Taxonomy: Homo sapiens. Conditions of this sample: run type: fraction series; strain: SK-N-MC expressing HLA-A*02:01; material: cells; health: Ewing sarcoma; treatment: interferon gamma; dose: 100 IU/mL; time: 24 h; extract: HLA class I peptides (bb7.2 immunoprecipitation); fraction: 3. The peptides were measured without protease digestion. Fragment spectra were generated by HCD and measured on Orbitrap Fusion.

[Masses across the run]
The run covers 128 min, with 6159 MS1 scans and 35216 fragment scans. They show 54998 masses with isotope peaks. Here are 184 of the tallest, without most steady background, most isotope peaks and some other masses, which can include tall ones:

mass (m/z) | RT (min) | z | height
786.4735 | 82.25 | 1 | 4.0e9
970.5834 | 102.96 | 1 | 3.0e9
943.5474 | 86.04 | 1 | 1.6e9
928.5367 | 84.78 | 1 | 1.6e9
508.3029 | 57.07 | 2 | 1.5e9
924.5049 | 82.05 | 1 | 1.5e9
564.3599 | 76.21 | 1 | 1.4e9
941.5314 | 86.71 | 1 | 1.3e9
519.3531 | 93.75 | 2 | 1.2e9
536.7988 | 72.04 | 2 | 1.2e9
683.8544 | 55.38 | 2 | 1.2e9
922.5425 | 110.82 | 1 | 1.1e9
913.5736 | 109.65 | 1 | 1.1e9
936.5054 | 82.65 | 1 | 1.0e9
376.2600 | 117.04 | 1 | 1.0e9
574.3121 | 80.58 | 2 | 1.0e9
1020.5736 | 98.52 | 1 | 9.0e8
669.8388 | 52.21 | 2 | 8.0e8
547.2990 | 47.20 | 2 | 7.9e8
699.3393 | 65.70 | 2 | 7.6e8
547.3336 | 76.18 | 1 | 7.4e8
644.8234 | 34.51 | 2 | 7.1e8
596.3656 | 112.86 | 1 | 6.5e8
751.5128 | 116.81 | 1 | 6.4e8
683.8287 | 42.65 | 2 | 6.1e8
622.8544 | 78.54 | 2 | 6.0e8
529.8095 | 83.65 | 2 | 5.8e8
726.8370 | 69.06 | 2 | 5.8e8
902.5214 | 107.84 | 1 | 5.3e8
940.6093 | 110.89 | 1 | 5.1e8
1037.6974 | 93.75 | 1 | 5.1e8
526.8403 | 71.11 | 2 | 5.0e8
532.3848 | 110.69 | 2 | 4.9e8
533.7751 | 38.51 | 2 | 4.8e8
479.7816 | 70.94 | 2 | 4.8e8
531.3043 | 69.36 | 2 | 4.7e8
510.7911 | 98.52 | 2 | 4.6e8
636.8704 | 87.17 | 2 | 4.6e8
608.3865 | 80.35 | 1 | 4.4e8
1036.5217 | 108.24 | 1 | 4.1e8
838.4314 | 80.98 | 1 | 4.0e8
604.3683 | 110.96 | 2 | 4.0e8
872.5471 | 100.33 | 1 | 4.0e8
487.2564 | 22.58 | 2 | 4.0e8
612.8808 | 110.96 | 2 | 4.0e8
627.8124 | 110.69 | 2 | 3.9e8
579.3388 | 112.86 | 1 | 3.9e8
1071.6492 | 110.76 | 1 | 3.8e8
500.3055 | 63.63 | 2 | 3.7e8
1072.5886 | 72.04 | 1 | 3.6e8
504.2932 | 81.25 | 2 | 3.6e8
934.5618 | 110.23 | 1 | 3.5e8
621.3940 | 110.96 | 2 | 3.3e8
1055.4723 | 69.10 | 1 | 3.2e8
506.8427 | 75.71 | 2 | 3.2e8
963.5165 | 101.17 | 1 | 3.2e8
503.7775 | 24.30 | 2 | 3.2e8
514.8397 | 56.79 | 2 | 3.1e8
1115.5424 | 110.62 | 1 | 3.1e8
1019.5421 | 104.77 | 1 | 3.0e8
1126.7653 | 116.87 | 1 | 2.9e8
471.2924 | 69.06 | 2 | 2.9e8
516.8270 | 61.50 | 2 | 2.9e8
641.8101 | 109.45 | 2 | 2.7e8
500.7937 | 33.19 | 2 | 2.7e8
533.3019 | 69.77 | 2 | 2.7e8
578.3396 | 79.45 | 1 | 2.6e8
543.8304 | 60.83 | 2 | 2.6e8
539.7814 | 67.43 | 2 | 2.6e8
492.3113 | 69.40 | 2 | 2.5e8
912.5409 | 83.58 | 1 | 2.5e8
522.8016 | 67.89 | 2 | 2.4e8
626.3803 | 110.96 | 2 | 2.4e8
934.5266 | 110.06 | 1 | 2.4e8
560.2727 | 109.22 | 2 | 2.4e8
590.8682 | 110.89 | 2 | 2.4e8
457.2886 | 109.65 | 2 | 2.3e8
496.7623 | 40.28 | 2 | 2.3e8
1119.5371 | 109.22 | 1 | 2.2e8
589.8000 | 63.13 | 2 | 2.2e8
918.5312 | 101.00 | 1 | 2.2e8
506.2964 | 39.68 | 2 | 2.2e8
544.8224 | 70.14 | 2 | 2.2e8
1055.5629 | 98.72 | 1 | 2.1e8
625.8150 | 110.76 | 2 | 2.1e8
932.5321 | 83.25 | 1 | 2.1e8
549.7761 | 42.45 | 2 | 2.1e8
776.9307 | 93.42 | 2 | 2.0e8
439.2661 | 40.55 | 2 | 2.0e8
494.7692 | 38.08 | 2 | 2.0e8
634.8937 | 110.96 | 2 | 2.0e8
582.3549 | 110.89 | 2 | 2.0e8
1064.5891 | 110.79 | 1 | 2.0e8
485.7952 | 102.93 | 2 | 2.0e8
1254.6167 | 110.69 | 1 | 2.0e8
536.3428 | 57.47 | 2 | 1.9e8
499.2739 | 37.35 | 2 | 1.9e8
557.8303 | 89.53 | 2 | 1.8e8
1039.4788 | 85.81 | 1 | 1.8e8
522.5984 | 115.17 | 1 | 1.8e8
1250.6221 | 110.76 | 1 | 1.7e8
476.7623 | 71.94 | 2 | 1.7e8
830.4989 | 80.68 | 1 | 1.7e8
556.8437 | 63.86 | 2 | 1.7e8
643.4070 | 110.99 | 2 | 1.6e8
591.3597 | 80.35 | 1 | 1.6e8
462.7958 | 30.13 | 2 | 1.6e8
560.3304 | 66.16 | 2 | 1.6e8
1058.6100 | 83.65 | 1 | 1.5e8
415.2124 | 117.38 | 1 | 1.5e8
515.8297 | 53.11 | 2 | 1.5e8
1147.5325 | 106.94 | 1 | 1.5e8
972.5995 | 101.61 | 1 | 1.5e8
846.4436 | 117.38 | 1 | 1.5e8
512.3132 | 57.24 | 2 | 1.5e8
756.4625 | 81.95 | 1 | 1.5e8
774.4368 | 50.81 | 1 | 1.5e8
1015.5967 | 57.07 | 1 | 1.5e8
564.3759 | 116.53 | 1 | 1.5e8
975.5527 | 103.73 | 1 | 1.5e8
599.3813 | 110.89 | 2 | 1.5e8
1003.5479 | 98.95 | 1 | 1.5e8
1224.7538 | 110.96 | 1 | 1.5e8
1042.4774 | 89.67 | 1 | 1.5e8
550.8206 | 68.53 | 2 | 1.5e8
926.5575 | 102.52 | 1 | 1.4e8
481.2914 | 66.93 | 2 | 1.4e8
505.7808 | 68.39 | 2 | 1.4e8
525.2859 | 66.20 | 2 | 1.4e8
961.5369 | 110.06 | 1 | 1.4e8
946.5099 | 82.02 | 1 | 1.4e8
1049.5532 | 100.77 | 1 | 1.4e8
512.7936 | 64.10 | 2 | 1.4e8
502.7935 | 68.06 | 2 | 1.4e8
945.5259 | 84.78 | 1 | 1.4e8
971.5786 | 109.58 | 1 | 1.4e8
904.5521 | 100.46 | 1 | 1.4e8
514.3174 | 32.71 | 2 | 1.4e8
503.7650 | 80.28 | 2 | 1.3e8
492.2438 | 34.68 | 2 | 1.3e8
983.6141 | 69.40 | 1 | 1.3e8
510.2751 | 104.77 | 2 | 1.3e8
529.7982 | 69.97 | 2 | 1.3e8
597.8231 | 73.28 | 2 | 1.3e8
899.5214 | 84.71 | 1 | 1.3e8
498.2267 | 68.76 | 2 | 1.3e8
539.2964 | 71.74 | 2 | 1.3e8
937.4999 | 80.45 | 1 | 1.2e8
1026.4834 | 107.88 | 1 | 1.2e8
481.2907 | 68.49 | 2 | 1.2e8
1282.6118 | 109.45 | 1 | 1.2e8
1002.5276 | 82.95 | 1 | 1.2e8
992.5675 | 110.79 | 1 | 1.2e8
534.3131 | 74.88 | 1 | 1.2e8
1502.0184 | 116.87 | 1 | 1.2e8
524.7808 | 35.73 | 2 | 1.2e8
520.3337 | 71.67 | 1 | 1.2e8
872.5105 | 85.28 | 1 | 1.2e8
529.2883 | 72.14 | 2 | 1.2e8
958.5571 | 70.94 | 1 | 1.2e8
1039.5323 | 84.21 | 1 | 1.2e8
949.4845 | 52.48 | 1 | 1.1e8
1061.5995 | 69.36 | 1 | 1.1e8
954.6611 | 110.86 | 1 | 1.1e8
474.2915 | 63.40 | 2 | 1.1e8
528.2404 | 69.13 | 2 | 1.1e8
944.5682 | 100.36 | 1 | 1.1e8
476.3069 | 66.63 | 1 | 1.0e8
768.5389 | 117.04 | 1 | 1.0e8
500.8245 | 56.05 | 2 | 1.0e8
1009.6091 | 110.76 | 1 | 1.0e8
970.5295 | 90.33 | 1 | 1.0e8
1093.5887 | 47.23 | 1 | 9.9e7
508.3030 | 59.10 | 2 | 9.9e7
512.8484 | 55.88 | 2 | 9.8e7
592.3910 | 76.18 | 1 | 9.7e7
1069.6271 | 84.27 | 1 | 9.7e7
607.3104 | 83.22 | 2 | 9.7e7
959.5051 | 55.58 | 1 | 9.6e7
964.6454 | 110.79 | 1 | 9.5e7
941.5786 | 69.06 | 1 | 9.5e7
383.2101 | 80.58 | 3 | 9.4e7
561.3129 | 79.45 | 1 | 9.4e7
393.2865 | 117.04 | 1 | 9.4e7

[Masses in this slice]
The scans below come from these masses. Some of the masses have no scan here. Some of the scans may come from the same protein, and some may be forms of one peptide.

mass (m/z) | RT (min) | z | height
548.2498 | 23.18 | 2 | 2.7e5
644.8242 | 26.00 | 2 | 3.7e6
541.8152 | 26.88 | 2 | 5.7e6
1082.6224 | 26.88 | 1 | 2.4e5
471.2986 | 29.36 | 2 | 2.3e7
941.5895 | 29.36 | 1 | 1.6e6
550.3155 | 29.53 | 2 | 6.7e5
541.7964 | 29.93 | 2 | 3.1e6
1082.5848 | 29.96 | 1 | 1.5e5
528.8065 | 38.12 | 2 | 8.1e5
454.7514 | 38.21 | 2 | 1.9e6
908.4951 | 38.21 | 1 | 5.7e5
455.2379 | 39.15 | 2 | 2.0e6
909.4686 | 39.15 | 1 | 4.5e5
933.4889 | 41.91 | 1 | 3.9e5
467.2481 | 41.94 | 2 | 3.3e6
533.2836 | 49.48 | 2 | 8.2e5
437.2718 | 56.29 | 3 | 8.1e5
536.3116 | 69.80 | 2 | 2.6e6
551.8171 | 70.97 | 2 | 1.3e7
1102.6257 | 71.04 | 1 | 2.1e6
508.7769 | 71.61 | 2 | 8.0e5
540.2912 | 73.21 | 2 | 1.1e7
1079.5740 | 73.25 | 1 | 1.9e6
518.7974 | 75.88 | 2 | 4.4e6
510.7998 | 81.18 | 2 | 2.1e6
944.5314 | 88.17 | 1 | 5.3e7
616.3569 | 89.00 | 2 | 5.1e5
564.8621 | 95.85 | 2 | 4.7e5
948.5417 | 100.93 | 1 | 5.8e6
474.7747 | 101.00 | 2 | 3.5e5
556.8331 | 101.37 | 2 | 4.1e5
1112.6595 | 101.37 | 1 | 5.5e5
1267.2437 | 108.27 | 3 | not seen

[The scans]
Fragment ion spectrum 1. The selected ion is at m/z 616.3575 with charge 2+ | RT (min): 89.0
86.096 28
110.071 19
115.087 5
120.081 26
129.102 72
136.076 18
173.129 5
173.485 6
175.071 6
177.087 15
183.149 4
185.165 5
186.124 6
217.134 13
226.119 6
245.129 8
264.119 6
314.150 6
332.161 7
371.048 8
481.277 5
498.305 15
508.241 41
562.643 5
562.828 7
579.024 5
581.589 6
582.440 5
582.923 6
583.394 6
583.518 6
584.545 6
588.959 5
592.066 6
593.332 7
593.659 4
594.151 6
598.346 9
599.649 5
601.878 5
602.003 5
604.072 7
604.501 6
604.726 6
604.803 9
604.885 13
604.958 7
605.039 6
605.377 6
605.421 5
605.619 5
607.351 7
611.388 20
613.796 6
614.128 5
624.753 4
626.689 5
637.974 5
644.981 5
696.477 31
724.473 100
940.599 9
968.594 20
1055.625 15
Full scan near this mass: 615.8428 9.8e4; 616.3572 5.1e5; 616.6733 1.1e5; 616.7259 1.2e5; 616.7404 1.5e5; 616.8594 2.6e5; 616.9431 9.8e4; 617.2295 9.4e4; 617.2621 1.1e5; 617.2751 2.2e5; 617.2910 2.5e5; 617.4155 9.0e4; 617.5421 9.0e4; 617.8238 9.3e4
Peptide: RLVELLPFSSA
Probability: 99%
From: Leukemia-associated protein 1 (DLEU1, O43261)
Fragment annotation:
724.473	b(6)
508.241	y(5)
696.477	a(6)
86.096	imm L/I
120.081	imm F
611.388	b(5)
968.594	b(8)
498.305	b(4)
177.087	y(2)
1055.625	b(9)
217.134	internal PF-CO
940.599	a(8)
245.129	internal PF
562.828	b(10)-H2O++
332.161	internal PFS
607.351	p-H2O++
583.394	a(5)
175.071	internal SS
264.119	y(3)
314.150	internal PFS-H2O
481.277	b(4)-NH3

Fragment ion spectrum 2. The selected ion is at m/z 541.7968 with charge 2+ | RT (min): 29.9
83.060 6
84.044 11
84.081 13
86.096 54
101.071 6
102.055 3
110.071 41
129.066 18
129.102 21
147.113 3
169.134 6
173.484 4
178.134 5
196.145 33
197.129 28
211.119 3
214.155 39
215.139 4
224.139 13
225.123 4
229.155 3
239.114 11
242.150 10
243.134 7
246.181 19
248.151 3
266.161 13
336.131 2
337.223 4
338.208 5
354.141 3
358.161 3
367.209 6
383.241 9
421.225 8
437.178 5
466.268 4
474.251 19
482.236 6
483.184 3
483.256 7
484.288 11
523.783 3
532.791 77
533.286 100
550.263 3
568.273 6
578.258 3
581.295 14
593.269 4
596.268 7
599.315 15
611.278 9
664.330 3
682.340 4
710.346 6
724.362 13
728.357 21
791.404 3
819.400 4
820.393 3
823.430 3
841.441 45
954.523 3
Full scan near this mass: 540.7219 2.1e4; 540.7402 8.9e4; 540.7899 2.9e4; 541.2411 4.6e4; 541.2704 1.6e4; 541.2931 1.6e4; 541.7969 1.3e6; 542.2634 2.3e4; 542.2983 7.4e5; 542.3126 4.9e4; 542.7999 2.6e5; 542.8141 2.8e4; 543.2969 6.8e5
Peptide: QILEDTHKV
Probability: 99%
From: Zinc finger SWIM domain-containing protein 1 (ZSWIM1, Q9BR11)
Fragment annotation:
533.286	p-NH3++
532.791	p-H2O++
86.096	imm L/I
841.441	y(7)
110.071	imm H
214.155	a(2)
728.357	y(6)
474.251	b(8)-H2O++
246.181	y(2)
581.295	b(5)-H2O
224.139	b(2)-H2O
84.081	imm K-NH3
266.161	internal HK
84.044	imm E-H2O
239.114	internal TH
484.288	y(4)
242.150	b(2)
383.241	y(3)
421.225	y(7)++
483.256	b(8)++
243.134	internal LE
367.209	internal THK
710.346	y(6)-H2O
482.236	internal DTHK
101.071	a(1)
338.208	b(3)-NH3
215.139	internal LE-CO
337.223	b(3)-H2O
225.123	b(2)-NH3
466.268	b(4)-H2O
682.340	b(6)-H2O
819.400	b(7)-H2O
823.430	y(7)-H2O
483.184	internal EDTH
229.155	y(2)-NH3
354.141	internal DTH
102.055	imm E
211.119	internal TH-CO
954.523	y(8)
358.161	internal LED
336.131	internal DTH-H2O

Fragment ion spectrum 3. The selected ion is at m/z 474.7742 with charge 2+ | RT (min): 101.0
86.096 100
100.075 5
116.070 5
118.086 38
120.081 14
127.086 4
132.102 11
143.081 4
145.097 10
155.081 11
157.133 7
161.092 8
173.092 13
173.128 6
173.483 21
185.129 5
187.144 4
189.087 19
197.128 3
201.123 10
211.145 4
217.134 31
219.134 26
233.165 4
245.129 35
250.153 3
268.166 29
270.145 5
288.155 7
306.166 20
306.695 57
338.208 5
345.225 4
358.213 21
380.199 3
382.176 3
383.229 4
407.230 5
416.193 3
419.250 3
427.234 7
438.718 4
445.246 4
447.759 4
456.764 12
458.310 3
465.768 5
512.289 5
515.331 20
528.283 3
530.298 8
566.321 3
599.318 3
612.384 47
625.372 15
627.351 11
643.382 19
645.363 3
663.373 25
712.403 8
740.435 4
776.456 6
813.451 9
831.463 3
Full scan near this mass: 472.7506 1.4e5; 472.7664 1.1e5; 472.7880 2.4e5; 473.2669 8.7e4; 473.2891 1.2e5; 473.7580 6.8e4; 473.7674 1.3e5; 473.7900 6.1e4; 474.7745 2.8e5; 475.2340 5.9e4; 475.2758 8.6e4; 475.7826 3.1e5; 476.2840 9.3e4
Peptide: ATLPFLSTV
Probability: 99%
From: Complex I assembly factor TMEM126B, mitochondrial (TMEM126B, Q8IUX1)
Fragment annotation:
86.096	imm L/I
118.086	y(1)
245.129	internal PF
217.134	internal PF-CO
268.166	b(3)-H2O
219.134	y(2)
663.373	y(6)
358.213	internal LPF
306.166	y(3)
643.382	b(6)
189.087	internal ST
625.372	b(6)-H2O
120.081	imm F
173.092	b(2)
155.081	b(2)-H2O
145.097	a(2)
201.123	y(2)-H2O
813.451	b(8)-H2O
712.403	b(7)-H2O
161.092	internal ST-CO
530.298	b(5)
288.155	y(3)-H2O
776.456	y(7)
512.289	b(5)-H2O
100.075	y(1)-H2O
465.768	p-H2O++
383.229	b(4)
445.246	internal PFLS
211.145	internal LP
831.463	b(8)
419.250	y(4)
566.321	y(5)
645.363	y(6)-H2O

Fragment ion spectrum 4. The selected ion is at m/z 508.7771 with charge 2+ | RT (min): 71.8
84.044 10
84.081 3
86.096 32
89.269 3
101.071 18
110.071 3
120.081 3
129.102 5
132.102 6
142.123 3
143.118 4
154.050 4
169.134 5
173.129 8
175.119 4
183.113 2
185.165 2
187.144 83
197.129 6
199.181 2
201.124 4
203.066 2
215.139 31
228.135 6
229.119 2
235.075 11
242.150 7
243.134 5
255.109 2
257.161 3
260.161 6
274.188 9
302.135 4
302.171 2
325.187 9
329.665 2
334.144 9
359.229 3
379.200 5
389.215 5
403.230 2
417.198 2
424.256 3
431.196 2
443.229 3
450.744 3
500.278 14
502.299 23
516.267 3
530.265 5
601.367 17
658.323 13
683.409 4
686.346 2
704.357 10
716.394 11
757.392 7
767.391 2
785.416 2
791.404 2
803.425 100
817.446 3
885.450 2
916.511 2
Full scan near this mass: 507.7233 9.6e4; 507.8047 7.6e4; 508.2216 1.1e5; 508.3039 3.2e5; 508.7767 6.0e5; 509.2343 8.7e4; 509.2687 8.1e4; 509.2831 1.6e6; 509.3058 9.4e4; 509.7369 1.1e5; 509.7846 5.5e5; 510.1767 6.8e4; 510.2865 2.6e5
Peptide: SM[Oxidation]VPVQVQL
Probability: 99%
From: Regulator of chromosome condensation (RCC1, P18754)
Fragment annotation:
86.096	imm L/I
101.071	imm Q
658.323	b(6)
235.075	b(2)
84.044	imm Q-NH3
334.144	b(3)
757.392	b(7)
242.150	y(2)-H2O
260.161	y(2)
132.102	y(1)
243.134	y(2)-NH3
530.265	b(5)
683.409	y(6)
359.229	y(3)
885.450	b(8)
431.196	b(4)
Likely interfering peptide: TLSDVLDRV, charge 2, m/z 509.28; its peaks: b(2) 215.139, y(2) 274.188, b(3) 302.171, y(3) 389.215, b(4) 417.198, y(4) 502.299, b(5) 516.267, y(5) 601.367, y(6) 716.394, y(7) 803.425, y(8) 916.511

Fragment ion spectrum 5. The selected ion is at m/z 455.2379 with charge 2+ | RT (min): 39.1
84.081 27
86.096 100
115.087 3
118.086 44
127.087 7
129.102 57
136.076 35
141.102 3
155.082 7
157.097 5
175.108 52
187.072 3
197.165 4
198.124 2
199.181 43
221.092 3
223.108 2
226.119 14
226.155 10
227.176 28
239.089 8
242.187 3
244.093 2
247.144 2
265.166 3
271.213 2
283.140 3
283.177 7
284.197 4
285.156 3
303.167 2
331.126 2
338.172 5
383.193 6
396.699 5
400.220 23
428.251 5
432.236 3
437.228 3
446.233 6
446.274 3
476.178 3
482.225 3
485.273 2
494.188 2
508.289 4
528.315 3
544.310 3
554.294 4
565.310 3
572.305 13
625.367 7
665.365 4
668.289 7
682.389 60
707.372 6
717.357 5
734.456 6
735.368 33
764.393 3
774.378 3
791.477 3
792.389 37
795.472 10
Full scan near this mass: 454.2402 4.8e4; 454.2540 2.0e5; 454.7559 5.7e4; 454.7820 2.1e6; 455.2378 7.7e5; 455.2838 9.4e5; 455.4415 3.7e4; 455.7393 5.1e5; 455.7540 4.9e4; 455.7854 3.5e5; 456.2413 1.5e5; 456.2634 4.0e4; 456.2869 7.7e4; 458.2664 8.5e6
Peptide: KIGEGSYGV
Probability: 99%
From: Cyclin-dependent kinase-like 1 (CDKL1, Q00532)
Fragment annotation:
86.096	imm L/I
175.108	y(2)
118.086	y(1)
792.389	b(8)
136.076	imm Y
735.368	b(7)
84.081	imm K-NH3
572.305	b(6)
668.289	y(7)
707.372	a(7)
446.233	p-H2O++
338.172	y(3)
428.251	b(4)
157.097	y(2)-H2O
717.357	b(7)-H2O
396.699	b(8)++
554.294	b(6)-H2O
187.072	internal GE
482.225	y(5)
221.092	internal YG
764.393	a(8)
774.378	b(8)-H2O
242.187	b(2)
544.310	a(6)
271.213	a(3)
244.093	internal GEG
331.126	internal GEGS
485.273	b(5)
Likely interfering peptide: ILGPKPQGV, charge 2, m/z 454.78; its peaks: b(2) 227.176, b(3) 284.197, y(3) 303.167, y(4) 400.220, y(5) 528.315, y(6) 625.367, y(7) 682.389, b(7) 734.456, b(8) 791.477, y(8) 795.472

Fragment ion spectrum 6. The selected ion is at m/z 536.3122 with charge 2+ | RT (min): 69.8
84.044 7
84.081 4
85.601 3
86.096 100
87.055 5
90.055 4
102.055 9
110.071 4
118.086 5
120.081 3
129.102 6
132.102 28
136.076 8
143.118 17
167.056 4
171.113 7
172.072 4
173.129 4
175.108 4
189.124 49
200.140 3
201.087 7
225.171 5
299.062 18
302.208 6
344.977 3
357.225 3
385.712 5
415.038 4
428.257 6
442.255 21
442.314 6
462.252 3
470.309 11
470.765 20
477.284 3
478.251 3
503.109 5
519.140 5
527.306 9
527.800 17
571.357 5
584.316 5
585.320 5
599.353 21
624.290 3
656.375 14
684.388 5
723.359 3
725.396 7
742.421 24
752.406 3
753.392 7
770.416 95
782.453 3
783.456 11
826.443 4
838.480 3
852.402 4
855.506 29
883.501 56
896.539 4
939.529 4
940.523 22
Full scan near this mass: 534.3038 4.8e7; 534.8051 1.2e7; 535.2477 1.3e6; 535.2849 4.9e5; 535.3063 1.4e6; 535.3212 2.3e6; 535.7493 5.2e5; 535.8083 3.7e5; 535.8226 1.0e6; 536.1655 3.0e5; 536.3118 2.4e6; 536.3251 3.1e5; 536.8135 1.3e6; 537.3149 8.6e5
Peptide: RLSIEGNIAV
Probability: 99%
From: Deoxyguanosine kinase, mitochondrial (DGUOK, Q16854)
Fragment annotation:
86.096	imm L/I
770.416	b(7)
883.501	b(8)
189.124	y(2)
855.506	a(8)
742.421	a(7)
599.353	b(5)
442.255	b(8)++
527.800	p-NH3++
656.375	b(6)
470.309	b(4)
102.055	imm E
527.306	p-H2O++
84.044	imm E-H2O
171.113	y(2)-H2O
753.392	b(7)-NH3
302.208	y(3)
442.314	a(4)
385.712	b(7)++
87.055	imm N
571.357	a(5)
118.086	y(1)
172.072	internal GN
357.225	b(3)
752.406	b(7)-H2O

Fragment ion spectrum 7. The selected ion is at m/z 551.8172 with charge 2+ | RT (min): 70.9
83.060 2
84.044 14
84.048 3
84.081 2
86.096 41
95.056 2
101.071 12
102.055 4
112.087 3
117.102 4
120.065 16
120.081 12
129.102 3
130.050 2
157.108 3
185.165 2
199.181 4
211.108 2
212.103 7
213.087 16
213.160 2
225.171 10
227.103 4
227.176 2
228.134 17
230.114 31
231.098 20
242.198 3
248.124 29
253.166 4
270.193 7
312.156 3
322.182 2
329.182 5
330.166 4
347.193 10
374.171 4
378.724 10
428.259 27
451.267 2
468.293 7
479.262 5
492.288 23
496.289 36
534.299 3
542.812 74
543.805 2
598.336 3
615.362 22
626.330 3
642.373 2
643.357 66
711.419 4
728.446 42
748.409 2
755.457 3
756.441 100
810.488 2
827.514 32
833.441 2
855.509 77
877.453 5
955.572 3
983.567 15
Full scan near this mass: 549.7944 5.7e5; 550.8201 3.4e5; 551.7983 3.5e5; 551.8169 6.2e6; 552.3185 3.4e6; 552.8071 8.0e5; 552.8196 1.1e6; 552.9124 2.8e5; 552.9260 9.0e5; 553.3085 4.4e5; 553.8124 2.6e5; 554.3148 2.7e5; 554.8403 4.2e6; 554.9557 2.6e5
Peptide: RLPEFIVQT
Probability: 99%
From: Retrotransposon Gag-like protein 8A (RTL8A, Q9BWD3) (or a close relative)
Fragment annotation:
756.441	b(6)
855.509	b(7)
542.812	p-H2O++
643.357	b(5)
728.446	a(6)
86.096	imm L/I
496.289	b(4)
827.514	a(7)
230.114	y(2)-H2O
248.124	y(2)
428.259	b(7)++
492.288	b(8)++
615.362	a(5)
231.098	y(2)-NH3
228.134	internal VQ
120.065	y(1)
983.567	b(8)
84.044	imm E-H2O
101.071	imm Q
120.081	imm F
347.193	y(3)
378.724	b(6)++
270.193	b(2)
468.293	a(4)
329.182	y(3)-H2O
479.262	b(4)-NH3
253.166	b(2)-NH3
227.103	internal PE
374.171	internal PEF
102.055	y(1)-H2O
330.166	y(3)-NH3
242.198	a(2)
626.330	b(5)-NH3
955.572	a(8)
112.087	imm R-NH3
185.165	internal IV-CO
833.441	y(7)
322.182	b(5)++
213.160	internal IV

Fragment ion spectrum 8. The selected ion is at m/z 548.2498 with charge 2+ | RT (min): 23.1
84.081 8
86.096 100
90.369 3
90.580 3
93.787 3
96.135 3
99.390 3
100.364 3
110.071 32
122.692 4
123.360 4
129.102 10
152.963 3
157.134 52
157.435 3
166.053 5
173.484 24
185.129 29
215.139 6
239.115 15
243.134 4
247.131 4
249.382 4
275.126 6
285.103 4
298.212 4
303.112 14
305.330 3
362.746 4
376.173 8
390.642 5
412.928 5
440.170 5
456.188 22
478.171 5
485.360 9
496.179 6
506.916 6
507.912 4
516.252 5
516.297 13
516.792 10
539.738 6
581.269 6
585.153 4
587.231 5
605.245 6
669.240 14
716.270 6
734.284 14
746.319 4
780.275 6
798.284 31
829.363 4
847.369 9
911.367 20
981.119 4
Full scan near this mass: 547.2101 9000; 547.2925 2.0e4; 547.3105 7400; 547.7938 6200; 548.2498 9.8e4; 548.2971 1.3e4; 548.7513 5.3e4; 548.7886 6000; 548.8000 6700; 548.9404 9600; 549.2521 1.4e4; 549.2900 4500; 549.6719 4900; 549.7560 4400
Peptide: ALIENDHHM[Oxidation]
Probability: 99%
From: Glycogen debranching enzyme (AGL, P35573)
Fragment annotation:
86.096	imm L/I
157.134	a(2)
110.071	imm H
798.284	y(6)
185.129	b(2)
456.188	y(7)++
911.367	y(7)
239.115	y(2)-CH4SO
303.112	y(2)
734.284	y(6)-CH4SO
669.240	y(5)
847.369	y(7)-CH4SO
376.173	y(3)-CH4SO
215.139	internal IE-CO
275.126	internal HH
780.275	y(6)-H2O
496.179	internal ENDH
539.738	p-NH3++
605.245	y(5)-CH4SO
166.053	y(1)
440.170	y(3)
516.252	p-CH4SO++
390.642	y(6)-H2O++
285.103	y(2)-H2O
243.134	internal IE
298.212	b(3)
247.131	internal HH-CO

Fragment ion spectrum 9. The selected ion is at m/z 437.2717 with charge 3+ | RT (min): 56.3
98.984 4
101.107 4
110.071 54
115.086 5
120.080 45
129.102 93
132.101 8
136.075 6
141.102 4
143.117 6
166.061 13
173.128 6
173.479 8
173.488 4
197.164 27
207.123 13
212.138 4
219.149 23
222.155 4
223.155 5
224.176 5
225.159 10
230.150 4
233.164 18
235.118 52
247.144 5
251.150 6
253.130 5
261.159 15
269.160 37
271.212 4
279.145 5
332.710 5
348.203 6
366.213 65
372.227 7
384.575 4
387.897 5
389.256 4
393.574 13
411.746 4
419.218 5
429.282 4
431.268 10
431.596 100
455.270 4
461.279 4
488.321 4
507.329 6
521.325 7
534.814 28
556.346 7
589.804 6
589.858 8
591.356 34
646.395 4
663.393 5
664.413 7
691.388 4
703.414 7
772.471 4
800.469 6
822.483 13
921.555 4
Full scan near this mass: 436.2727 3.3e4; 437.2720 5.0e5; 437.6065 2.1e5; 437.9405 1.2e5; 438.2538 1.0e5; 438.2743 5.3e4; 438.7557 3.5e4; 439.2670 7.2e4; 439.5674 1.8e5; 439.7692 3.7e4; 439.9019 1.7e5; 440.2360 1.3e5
Peptide: KIFVGTKGIPHL
Probability: 99%
From: Small ribosomal subunit protein eS4, X isoform (RPS4X, P62701)
Fragment annotation:
431.596	p-NH3+++
366.213	y(3)
110.071	imm H
235.118	internal PH
120.080	imm F
269.160	y(2)
591.356	y(11)++
534.814	y(10)++
219.149	internal FV-CO
233.164	internal IF-CO
261.159	internal IF
822.483	y(8)
207.123	internal PH-CO
225.159	b(2)-NH3
431.268	p-H2O+++
589.858	b(11)++
132.101	y(1)
521.325	b(10)++
664.413	y(6)
372.227	b(3)-NH3
251.150	y(2)-H2O
348.203	y(3)-H2O
247.144	internal FV
332.710	y(6)++
224.176	b(2)-H2O
646.395	b(6)
230.150	internal TK
212.138	internal TK-H2O
411.746	y(8)++
921.555	y(9)
101.107	a(1)
389.256	b(3)
488.321	b(4)
461.279	y(9)++

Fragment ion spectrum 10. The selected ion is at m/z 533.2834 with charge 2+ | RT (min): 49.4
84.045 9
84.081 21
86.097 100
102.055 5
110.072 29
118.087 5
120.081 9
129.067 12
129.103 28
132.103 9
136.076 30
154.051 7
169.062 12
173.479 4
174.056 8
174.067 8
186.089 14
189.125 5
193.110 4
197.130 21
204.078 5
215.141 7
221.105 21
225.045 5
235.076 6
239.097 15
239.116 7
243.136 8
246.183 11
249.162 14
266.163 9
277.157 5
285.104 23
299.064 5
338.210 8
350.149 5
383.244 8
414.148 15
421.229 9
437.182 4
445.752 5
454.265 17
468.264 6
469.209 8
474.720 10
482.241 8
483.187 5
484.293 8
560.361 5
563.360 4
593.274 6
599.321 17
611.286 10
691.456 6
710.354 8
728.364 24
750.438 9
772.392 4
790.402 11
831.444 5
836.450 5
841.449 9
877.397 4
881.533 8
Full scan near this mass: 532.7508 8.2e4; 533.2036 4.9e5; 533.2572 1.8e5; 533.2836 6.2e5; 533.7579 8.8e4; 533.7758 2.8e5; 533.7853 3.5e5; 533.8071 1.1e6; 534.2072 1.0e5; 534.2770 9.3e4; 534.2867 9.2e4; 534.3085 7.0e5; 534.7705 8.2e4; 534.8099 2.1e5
Against scan 2, the neutral mass is about 17.03 Da lighter. Recurring here: that scan's y(2), y(3), y(4), y(6), y(7) and y(7)++.
Peptide: [Gln->pyro-Glu]-QILEDTHKV
Probability: 99%
From: Zinc finger SWIM domain-containing protein 1 (ZSWIM1, Q9BR11)
Fragment annotation:
86.097	imm L/I
110.072	imm H
728.364	y(6)
197.130	a(2)
84.081	imm K-NH3
599.321	y(5)
246.183	y(2)
421.229	y(7)++
84.045	a(1)
841.449	y(7)
710.354	y(6)-H2O
482.241	internal DTHK
484.293	y(4)
338.210	b(3)
383.244	y(3)
118.087	y(1)
102.055	imm E
483.187	internal EDTH

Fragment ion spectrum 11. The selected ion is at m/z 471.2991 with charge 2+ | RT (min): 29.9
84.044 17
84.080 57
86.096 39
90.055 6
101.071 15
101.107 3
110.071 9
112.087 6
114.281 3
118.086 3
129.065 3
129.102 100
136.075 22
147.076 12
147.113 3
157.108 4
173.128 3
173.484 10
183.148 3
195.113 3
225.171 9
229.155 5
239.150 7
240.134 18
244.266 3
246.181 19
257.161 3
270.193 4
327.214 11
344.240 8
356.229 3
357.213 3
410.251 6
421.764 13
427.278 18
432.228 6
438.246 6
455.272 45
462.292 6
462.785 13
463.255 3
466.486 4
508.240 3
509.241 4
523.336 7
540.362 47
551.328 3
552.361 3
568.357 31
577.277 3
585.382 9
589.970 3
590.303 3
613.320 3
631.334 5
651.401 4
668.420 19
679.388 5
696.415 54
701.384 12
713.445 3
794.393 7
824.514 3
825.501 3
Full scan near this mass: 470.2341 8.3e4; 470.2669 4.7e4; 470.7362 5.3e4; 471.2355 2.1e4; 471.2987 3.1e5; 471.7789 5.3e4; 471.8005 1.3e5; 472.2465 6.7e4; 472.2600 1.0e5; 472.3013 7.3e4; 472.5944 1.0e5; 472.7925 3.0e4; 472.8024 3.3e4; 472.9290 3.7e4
Peptide: RLGQIQKV
Probability: 99%
From: DNA replication ATP-dependent helicase/nuclease DNA2 (DNA2, P51530)
Fragment annotation:
84.080	imm K-NH3
696.415	b(6)
540.362	a(5)
455.272	b(4)
86.096	imm L/I
568.357	b(5)
668.420	a(6)
246.181	y(2)
427.278	a(4)
84.044	imm Q-NH3
101.071	imm Q
462.785	p-NH3++
327.214	b(3)
438.246	b(4)-NH3
462.292	p-H2O++
112.087	imm R-NH3
229.155	y(2)-NH3
679.388	b(6)-NH3
270.193	b(2)
356.229	y(3)-H2O
824.514	b(7)
118.086	y(1)
101.107	imm K
551.328	b(5)-NH3
357.213	y(3)-NH3

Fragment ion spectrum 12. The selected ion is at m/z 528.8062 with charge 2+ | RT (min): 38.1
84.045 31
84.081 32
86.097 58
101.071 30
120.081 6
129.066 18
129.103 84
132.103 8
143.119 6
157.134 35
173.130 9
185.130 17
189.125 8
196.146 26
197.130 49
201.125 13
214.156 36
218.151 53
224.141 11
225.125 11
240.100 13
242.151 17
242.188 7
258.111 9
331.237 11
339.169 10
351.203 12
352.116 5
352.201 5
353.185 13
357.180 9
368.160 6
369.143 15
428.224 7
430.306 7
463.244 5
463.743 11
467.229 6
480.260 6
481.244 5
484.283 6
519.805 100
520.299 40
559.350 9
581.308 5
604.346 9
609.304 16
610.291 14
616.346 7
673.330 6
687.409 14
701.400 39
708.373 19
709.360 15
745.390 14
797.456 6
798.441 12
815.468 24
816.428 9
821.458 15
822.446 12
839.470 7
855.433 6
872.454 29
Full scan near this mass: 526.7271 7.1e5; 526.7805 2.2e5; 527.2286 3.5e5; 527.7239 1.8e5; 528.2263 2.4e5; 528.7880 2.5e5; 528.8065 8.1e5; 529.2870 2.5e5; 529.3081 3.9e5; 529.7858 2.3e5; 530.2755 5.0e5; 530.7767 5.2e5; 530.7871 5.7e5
Peptide: QIQQEVIKA
Probability: 99%
From: Protein C10 (C12orf57, Q99622)
Fragment annotation:
519.805	p-H2O++
86.097	imm L/I
218.151	y(2)
520.299	p-NH3++
214.156	a(2)
84.081	imm K-NH3
84.045	imm E-H2O
101.071	a(1)
815.468	y(7)
708.373	b(6)-H2O
242.151	b(2)
609.304	b(5)-H2O
709.360	b(6)-NH3
821.458	b(7)-H2O
610.291	b(5)-NH3
687.409	y(6)
240.100	internal QE-H2O
353.185	b(3)-NH3
201.125	y(2)-NH3
798.441	y(7)-NH3
822.446	b(7)-NH3
224.141	b(2)-H2O
331.237	y(3)
225.125	b(2)-NH3
339.169	internal QEV-H2O
559.350	y(5)
357.180	internal QEV
258.111	internal QE
242.188	internal IK
839.470	b(7)
430.306	y(4)
797.456	y(7)-H2O
480.260	b(4)-H2O
484.283	b(8)++
352.201	b(3)-H2O
481.244	b(4)-NH3

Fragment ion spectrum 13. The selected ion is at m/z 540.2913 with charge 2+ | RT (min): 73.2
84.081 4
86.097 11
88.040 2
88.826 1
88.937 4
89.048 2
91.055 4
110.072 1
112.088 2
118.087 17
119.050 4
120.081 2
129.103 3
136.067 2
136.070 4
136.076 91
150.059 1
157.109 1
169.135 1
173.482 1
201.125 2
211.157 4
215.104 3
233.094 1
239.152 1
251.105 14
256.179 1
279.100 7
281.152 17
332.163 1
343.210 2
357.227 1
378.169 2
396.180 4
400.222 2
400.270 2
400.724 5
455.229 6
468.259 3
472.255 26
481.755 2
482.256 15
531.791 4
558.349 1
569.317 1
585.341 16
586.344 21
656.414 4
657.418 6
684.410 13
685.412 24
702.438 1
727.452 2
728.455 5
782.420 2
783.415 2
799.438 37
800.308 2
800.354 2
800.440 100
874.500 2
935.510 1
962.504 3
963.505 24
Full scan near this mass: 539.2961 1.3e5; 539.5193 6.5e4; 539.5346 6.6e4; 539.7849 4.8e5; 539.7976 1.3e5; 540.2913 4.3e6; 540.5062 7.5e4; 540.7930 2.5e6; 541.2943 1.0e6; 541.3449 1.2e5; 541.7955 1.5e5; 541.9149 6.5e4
Peptide: RVTDLVDYV
Probability: 99%
From: Remodeling and spacing factor 1 (RSF1, Q96T23)
Fragment annotation:
136.076	imm Y
799.438	b(7)
472.255	b(4)
281.152	y(2)
118.087	y(1)
585.341	b(5)
251.105	internal DY-CO
684.410	b(6)
86.097	imm L/I
279.100	internal DY
455.229	b(4)-NH3
656.414	a(6)
396.180	y(3)
962.504	b(8)
215.104	internal VD
378.169	y(3)-H2O
88.040	imm D
112.088	imm R-NH3
481.755	b(8)++
400.222	b(7)++
201.125	internal VT
357.227	b(3)
256.179	b(2)
239.152	b(2)-NH3

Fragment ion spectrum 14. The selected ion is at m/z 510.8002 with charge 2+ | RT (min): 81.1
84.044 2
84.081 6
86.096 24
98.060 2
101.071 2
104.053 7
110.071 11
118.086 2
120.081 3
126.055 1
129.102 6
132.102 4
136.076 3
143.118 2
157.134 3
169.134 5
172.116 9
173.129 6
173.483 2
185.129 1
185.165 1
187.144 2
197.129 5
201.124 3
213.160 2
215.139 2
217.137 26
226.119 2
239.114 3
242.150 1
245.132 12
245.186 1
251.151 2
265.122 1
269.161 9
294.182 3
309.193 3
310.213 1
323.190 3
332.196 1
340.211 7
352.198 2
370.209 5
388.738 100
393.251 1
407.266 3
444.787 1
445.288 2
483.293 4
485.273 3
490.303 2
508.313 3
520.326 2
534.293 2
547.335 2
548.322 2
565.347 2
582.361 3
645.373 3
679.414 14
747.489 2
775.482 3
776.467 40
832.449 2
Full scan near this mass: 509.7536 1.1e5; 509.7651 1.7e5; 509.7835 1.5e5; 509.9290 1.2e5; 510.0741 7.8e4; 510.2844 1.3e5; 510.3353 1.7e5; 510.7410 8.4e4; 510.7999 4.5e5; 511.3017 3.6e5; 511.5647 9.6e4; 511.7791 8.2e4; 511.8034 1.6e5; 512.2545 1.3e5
Peptide: MLPPVLTHL
Probability: 99%
From: Protein NDRG3 (NDRG3, Q9UGV2)
Fragment annotation:
388.738	y(7)++
776.467	y(7)
217.137	a(2)
86.096	imm L/I
679.414	y(6)
245.132	b(2)
110.071	imm H
269.161	y(2)
340.211	y(6)++
104.053	imm M
169.134	internal PV-CO
197.129	internal PV
370.209	y(3)
483.293	y(4)
132.102	y(1)
407.266	internal LPPV
239.114	internal TH
582.361	y(5)
645.373	internal PPVLTH
508.313	internal PPVLT
294.182	internal PPV
548.322	internal PVLTH
187.144	internal LT-CO
352.198	y(3)-H2O
215.139	internal LT
251.151	y(2)-H2O
213.160	internal VL
242.150	y(4)++
185.165	internal VL-CO
310.213	internal PVL

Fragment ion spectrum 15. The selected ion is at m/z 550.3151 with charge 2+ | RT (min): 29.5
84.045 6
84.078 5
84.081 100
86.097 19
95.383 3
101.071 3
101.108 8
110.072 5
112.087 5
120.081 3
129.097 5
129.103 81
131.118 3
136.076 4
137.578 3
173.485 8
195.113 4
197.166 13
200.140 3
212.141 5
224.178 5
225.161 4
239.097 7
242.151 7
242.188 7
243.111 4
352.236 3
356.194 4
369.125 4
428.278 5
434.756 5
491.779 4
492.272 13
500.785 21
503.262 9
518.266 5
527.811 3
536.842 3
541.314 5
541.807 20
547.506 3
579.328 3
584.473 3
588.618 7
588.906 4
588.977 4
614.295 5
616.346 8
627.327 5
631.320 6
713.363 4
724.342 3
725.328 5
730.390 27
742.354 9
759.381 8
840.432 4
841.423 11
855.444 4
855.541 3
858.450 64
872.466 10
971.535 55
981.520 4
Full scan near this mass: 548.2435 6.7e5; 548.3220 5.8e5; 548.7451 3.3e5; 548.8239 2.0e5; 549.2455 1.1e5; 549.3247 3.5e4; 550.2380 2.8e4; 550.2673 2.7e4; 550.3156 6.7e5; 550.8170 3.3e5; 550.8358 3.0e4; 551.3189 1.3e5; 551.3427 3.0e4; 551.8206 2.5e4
Peptide: KLQNIRDNV
Probability: 99%
From: Protein MIS12 homolog (MIS12, Q9H081)
Fragment annotation:
84.081	imm K-NH3
858.450	y(7)
971.535	y(8)
730.390	y(6)
541.807	p-NH3++
86.097	imm L/I
841.423	y(7)-NH3
503.262	y(4)
616.346	y(5)
101.108	a(1)
242.188	b(2)
84.045	imm Q-NH3
224.178	b(2)-H2O
541.314	p-H2O++
434.756	b(7)++
112.087	imm R-NH3
491.779	b(8)++
840.432	y(7)-H2O
713.363	y(6)-NH3
225.161	b(2)-NH3
356.194	internal LQN
101.071	imm Q
352.236	b(3)-H2O

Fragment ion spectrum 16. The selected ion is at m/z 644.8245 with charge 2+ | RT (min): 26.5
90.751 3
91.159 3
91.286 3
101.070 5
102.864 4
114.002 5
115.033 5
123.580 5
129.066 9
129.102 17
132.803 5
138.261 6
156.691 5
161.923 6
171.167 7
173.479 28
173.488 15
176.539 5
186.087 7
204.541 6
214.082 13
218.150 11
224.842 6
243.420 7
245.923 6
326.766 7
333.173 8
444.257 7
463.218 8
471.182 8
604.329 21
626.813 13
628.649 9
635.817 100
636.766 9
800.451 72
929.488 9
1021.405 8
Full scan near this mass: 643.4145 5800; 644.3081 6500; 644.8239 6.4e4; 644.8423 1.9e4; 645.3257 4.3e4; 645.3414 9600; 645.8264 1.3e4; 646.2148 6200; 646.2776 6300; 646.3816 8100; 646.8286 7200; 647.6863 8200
Peptide: no reliable match

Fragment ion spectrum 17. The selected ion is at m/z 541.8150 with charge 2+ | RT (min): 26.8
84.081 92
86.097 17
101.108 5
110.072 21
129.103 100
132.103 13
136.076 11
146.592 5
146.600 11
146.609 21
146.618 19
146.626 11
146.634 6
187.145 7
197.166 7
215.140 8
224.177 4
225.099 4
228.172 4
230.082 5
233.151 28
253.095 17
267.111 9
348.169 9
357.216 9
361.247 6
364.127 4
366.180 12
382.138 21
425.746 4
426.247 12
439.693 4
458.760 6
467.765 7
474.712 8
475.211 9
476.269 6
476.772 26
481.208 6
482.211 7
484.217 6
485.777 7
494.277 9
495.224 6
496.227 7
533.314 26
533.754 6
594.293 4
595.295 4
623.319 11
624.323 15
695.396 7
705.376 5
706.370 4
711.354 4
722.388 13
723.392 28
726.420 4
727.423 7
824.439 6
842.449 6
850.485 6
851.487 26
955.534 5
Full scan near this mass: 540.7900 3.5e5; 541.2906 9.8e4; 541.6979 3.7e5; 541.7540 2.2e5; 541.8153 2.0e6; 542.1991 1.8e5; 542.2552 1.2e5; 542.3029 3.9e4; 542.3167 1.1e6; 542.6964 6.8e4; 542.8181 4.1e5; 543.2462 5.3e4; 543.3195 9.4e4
Peptide: KLDHEVKTL
Probability: 99%
From: Biogenesis of lysosome-related organelles complex 1 subunit 1 (BLOC1S1, P78537)
Fragment annotation:
84.081	imm K-NH3
233.151	y(2)
110.072	imm H
382.138	internal DHE
86.097	imm L/I
722.388	b(6)
132.103	y(1)
366.180	internal LDH
623.319	b(5)
357.216	b(3)
494.277	b(4)
215.140	y(2)-H2O
495.224	internal LDHE
476.269	b(8)++
850.485	b(7)
481.208	internal DHEV
361.247	y(3)
101.108	a(1)
425.746	b(7)++
364.127	internal DHE-H2O
726.420	y(6)
224.177	b(2)-H2O

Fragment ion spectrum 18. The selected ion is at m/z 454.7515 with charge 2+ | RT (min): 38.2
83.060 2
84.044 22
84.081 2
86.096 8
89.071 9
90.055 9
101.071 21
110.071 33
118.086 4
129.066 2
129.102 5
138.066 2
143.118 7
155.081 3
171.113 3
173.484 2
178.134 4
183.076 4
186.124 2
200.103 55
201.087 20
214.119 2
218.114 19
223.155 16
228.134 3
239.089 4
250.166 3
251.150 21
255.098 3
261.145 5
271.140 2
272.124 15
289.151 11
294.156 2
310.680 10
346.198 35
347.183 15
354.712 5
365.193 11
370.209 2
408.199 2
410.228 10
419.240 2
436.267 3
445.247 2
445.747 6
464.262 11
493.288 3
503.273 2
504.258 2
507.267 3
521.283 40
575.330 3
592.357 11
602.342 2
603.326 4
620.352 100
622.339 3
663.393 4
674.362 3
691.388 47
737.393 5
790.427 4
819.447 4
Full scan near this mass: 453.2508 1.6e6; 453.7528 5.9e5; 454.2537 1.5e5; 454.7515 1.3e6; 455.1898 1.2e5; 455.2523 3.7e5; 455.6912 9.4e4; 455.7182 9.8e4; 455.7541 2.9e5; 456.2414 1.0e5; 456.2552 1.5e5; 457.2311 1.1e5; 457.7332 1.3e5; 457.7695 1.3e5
Peptide: HLNVGVAQA
Probability: 99%
From: Biogenesis of lysosome-related organelles complex 1 subunit 1 (BLOC1S1, P78537)
Fragment annotation:
620.352	b(6)
200.103	y(2)-H2O
691.388	b(7)
521.283	b(5)
346.198	b(7)++
110.071	imm H
84.044	imm Q-NH3
101.071	imm Q
251.150	b(2)
201.087	y(2)-NH3
218.114	y(2)
223.155	a(2)
272.124	y(3)-NH3
347.183	b(3)-H2O
464.262	b(4)
289.151	y(3)
365.193	b(3)
592.357	a(6)
410.228	b(8)++
310.680	b(6)++
90.055	y(1)
86.096	imm L/I
143.118	internal VA-CO
445.747	p-H2O++
261.145	b(5)++
819.447	b(8)
603.326	b(6)-NH3
663.393	a(7)
493.288	a(5)
436.267	a(4)
171.113	internal VA
674.362	b(7)-NH3
228.134	internal LN
214.119	internal NV
271.140	y(3)-H2O
370.209	y(4)-H2O
503.273	b(5)-H2O
602.342	b(6)-H2O
186.124	internal NV-CO
504.258	b(5)-NH3

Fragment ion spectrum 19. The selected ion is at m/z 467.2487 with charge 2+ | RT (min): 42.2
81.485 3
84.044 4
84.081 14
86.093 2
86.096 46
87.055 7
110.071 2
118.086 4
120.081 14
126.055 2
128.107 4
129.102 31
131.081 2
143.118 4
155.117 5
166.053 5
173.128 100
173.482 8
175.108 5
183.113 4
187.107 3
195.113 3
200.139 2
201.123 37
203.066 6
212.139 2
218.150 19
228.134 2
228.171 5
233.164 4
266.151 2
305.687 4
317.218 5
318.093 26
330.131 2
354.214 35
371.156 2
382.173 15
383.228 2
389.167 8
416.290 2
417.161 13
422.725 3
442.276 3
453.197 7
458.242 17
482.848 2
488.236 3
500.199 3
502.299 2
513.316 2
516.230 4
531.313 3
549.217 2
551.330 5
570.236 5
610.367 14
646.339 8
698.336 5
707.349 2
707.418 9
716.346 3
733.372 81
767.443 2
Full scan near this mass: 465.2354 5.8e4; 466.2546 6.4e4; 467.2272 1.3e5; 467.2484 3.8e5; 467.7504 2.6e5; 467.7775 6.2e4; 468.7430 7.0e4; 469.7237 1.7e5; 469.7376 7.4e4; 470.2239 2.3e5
Peptide: SLSDDVVKA
Probability: 99%
From: Hydroxysteroid dehydrogenase-like protein 2 (HSDL2, Q6YN16)
Fragment annotation:
173.128	a(2)
733.372	y(7)
86.096	imm L/I
201.123	b(2)
318.093	internal SDD
218.150	y(2)
458.242	p-H2O++
84.081	imm K-NH3
417.161	internal SDDV
646.339	y(6)
203.066	internal SD
228.171	internal VK
317.218	y(3)
698.336	b(7)-H2O
183.113	b(2)-H2O
716.346	b(7)
500.199	b(5)-H2O
531.313	y(5)
422.725	b(8)++
416.290	y(4)
330.131	internal DDV
200.139	y(2)-H2O

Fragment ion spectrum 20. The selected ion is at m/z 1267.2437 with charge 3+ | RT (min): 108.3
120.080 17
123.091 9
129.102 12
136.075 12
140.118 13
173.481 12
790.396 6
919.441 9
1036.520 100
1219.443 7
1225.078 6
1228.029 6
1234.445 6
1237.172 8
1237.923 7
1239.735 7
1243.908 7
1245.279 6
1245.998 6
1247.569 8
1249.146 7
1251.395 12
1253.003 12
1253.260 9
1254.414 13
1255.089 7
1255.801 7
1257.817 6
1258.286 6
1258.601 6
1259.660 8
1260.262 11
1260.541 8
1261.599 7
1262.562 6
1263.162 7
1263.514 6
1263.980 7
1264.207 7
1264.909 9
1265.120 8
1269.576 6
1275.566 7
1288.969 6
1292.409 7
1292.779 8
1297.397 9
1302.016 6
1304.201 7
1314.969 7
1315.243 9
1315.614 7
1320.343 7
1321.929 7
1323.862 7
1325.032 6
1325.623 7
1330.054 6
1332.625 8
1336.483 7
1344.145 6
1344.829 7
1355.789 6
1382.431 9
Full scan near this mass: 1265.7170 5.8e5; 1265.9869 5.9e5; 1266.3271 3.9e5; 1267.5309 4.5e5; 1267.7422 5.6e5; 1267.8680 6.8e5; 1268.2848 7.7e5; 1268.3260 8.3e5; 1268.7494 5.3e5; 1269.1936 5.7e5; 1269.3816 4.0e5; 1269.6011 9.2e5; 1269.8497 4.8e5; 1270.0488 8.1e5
Peptide: unknown

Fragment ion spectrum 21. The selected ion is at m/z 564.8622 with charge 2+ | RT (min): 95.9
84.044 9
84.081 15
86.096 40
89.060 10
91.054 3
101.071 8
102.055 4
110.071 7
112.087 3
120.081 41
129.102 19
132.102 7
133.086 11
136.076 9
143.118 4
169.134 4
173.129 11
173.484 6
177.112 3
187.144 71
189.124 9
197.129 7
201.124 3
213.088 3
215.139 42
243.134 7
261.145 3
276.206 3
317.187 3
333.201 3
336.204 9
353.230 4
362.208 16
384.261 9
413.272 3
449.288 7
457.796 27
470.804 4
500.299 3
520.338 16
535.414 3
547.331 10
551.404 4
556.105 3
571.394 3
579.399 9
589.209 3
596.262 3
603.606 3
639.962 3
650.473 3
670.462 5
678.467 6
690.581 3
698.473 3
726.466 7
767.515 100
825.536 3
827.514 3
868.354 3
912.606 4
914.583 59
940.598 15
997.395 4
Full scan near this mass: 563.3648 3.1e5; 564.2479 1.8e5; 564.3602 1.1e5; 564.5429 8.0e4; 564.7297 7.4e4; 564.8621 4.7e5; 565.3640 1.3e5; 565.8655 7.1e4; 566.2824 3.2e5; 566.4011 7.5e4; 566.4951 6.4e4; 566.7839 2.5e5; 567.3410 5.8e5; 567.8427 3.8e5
Peptide: TLFPVRLLVA
Probability: 99%
From: Lysophosphatidylcholine acyltransferase 1 (LPCAT1, Q8NF37)
Fragment annotation:
767.515	y(7)
187.144	a(2)
914.583	y(8)
215.139	b(2)
120.081	imm F
86.096	imm L/I
457.796	y(8)++
362.208	b(3)
520.338	b(9)++
940.598	b(8)
189.124	y(2)
384.261	y(7)++
579.399	internal PVRLL
197.129	b(2)-H2O
678.467	internal PVRLLV
670.462	y(6)
470.804	b(8)++
353.230	internal PVR
912.606	a(8)
827.514	b(7)
500.299	internal FPVR
571.394	y(5)
112.087	imm R-NH3

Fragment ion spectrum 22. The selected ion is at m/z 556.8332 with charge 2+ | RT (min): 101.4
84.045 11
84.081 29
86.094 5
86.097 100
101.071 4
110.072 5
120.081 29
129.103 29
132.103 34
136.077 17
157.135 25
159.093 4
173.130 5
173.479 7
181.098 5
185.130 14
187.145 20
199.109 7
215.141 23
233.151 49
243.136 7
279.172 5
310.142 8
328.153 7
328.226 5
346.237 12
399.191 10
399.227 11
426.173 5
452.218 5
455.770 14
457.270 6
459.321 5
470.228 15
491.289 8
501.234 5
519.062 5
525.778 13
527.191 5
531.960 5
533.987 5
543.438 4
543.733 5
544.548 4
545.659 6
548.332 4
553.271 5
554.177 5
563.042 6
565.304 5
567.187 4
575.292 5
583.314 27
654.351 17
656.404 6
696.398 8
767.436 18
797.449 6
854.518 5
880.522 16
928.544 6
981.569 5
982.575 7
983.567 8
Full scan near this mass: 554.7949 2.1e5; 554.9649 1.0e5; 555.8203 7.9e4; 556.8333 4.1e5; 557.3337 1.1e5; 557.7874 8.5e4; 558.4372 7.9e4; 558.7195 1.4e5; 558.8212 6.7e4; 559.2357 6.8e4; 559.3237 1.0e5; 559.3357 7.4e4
Peptide: ALPTEAAILTL
Probability: 99%
From: Lysophosphatidylcholine acyltransferase 1 (LPCAT1, Q8NF37)
Fragment annotation:
86.097	imm L/I
233.151	y(2)
132.103	y(1)
583.314	b(6)
157.135	a(2)
215.141	y(2)-H2O
767.436	b(8)
654.351	b(7)
880.522	b(9)
470.228	internal PTEAA
185.130	b(2)
346.237	y(3)
84.045	imm E-H2O
399.191	internal PTEA
310.142	internal PTE-H2O
328.153	internal PTE
199.109	internal PT
928.544	y(9)
328.226	y(3)-H2O
181.098	internal PT-H2O
981.569	b(10)
565.304	b(6)-H2O
459.321	y(4)

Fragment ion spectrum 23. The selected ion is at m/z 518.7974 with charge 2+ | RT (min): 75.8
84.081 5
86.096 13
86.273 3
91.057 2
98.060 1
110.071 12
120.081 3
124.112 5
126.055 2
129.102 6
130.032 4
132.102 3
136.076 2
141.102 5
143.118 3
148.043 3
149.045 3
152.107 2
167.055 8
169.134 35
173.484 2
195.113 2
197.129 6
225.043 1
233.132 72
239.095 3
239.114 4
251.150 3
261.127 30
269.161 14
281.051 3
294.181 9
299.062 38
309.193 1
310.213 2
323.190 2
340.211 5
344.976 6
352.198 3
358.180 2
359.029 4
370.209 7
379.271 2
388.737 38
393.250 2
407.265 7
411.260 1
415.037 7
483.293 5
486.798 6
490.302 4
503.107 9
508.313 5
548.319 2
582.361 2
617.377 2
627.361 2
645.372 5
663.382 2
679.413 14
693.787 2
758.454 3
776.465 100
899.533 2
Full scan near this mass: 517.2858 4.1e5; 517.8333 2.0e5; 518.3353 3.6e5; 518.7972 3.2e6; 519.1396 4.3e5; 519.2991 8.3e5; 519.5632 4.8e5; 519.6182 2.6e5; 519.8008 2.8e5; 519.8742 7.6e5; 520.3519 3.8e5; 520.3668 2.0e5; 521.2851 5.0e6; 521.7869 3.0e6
Compared with scan 14, this peptide measures about 15.99 Da heavier. Recurring here: scan 14's y(2), y(3), y(4), y(5), y(6), y(6)++, y(7) and y(7)++. Moved by the same mass: scan 14's b(2) to 261.127.
Peptide: M[Oxidation]LPPVLTHL
Probability: 99%
From: Protein NDRG3 (NDRG3, Q9UGV2)
Fragment annotation:
776.465	y(7)
233.132	a(2)
388.737	y(7)++
261.127	b(2)
679.413	y(6)
269.161	y(2)
86.096	imm L/I
110.071	imm H
294.181	b(3)-CH4SO
407.265	internal LPPV
370.209	y(3)
197.129	b(2)-CH4SO
486.798	p-CH4SO++
508.313	internal PPVLT
340.211	y(6)++
483.293	y(4)
645.372	internal PPVLTH
239.114	internal TH
490.302	b(5)-CH4SO
758.454	y(7)-H2O
251.150	y(2)-H2O
352.198	y(3)-H2O
132.102	y(1)
358.180	b(3)
310.213	internal PVL
582.361	y(5)
195.113	internal PP
548.319	internal PVLTH
411.260	internal PVLT

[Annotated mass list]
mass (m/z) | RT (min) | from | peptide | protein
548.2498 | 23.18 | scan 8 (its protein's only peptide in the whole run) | ALIENDHHM[Oxidation] | AGL (rests on one peptide)
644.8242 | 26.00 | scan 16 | unlabelled | -
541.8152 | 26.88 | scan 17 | KLDHEVKTL | BLOC1S1
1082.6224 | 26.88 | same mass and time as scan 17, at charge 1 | KLDHEVKTL | BLOC1S1
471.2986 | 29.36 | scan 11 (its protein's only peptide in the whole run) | RLGQIQKV | DNA2 (rests on one peptide)
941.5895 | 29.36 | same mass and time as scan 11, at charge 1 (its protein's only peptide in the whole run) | RLGQIQKV | DNA2 (rests on one peptide)
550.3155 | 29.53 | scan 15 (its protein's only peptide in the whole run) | KLQNIRDNV | MIS12 (rests on one peptide)
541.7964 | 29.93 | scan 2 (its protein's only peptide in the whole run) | QILEDTHKV | ZSWIM1 (rests on one peptide)
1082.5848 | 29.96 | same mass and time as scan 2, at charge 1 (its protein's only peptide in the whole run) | QILEDTHKV | ZSWIM1 (rests on one peptide)
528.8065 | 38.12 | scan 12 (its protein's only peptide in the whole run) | QIQQEVIKA | C12orf57 (rests on one peptide)
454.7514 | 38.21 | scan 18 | HLNVGVAQA | BLOC1S1
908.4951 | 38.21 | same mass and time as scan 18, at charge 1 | HLNVGVAQA | BLOC1S1
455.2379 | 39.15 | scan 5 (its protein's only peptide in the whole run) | KIGEGSYGV | CDKL1 (rests on one peptide)
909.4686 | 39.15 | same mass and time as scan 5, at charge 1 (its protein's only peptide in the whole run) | KIGEGSYGV | CDKL1 (rests on one peptide)
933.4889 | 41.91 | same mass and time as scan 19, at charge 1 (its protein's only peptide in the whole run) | SLSDDVVKA | HSDL2 (rests on one peptide)
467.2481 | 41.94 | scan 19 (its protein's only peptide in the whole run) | SLSDDVVKA | HSDL2 (rests on one peptide)
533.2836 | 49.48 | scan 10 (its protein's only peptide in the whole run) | [Gln->pyro-Glu]-QILEDTHKV | ZSWIM1 (rests on one peptide)
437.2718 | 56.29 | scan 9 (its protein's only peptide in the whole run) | KIFVGTKGIPHL | RPS4X (rests on one peptide)
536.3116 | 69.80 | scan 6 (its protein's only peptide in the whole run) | RLSIEGNIAV | DGUOK (rests on one peptide)
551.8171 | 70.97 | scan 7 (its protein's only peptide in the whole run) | RLPEFIVQT | RTL8A (or a close relative) (rests on one peptide)
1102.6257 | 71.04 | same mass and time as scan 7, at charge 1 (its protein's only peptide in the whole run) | RLPEFIVQT | RTL8A (or a close relative) (rests on one peptide)
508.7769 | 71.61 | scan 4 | SM[Oxidation]VPVQVQL | RCC1
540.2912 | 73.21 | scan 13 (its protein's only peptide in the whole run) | RVTDLVDYV | RSF1 (rests on one peptide)
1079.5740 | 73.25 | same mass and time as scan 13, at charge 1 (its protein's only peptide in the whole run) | RVTDLVDYV | RSF1 (rests on one peptide)
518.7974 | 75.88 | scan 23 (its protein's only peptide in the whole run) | M[Oxidation]LPPVLTHL | NDRG3 (rests on one peptide)
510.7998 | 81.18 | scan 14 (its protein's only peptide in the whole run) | MLPPVLTHL | NDRG3 (rests on one peptide)
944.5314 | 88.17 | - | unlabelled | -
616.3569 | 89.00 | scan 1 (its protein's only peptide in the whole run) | RLVELLPFSSA | DLEU1 (rests on one peptide)
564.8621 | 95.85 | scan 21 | TLFPVRLLVA | LPCAT1
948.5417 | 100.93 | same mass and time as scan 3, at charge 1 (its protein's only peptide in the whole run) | ATLPFLSTV | TMEM126B (rests on one peptide)
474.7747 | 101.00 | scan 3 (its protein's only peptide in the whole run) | ATLPFLSTV | TMEM126B (rests on one peptide)
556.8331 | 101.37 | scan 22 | ALPTEAAILTL | LPCAT1
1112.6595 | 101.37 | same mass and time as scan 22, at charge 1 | ALPTEAAILTL | LPCAT1
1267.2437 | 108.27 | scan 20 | unlabelled | -

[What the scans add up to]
- Scans 17 and 18: 2 peptides of Biogenesis of lysosome-related organelles complex 1 subunit 1 (BLOC1S1, P78537). These scans cover residues 69-77 and 83-91 of its 153 residues.
- Scans 21 and 22: 2 peptides of Lysophosphatidylcholine acyltransferase 1 (LPCAT1, Q8NF37). These scans cover residues 52-61 and 122-132 of its 534 residues.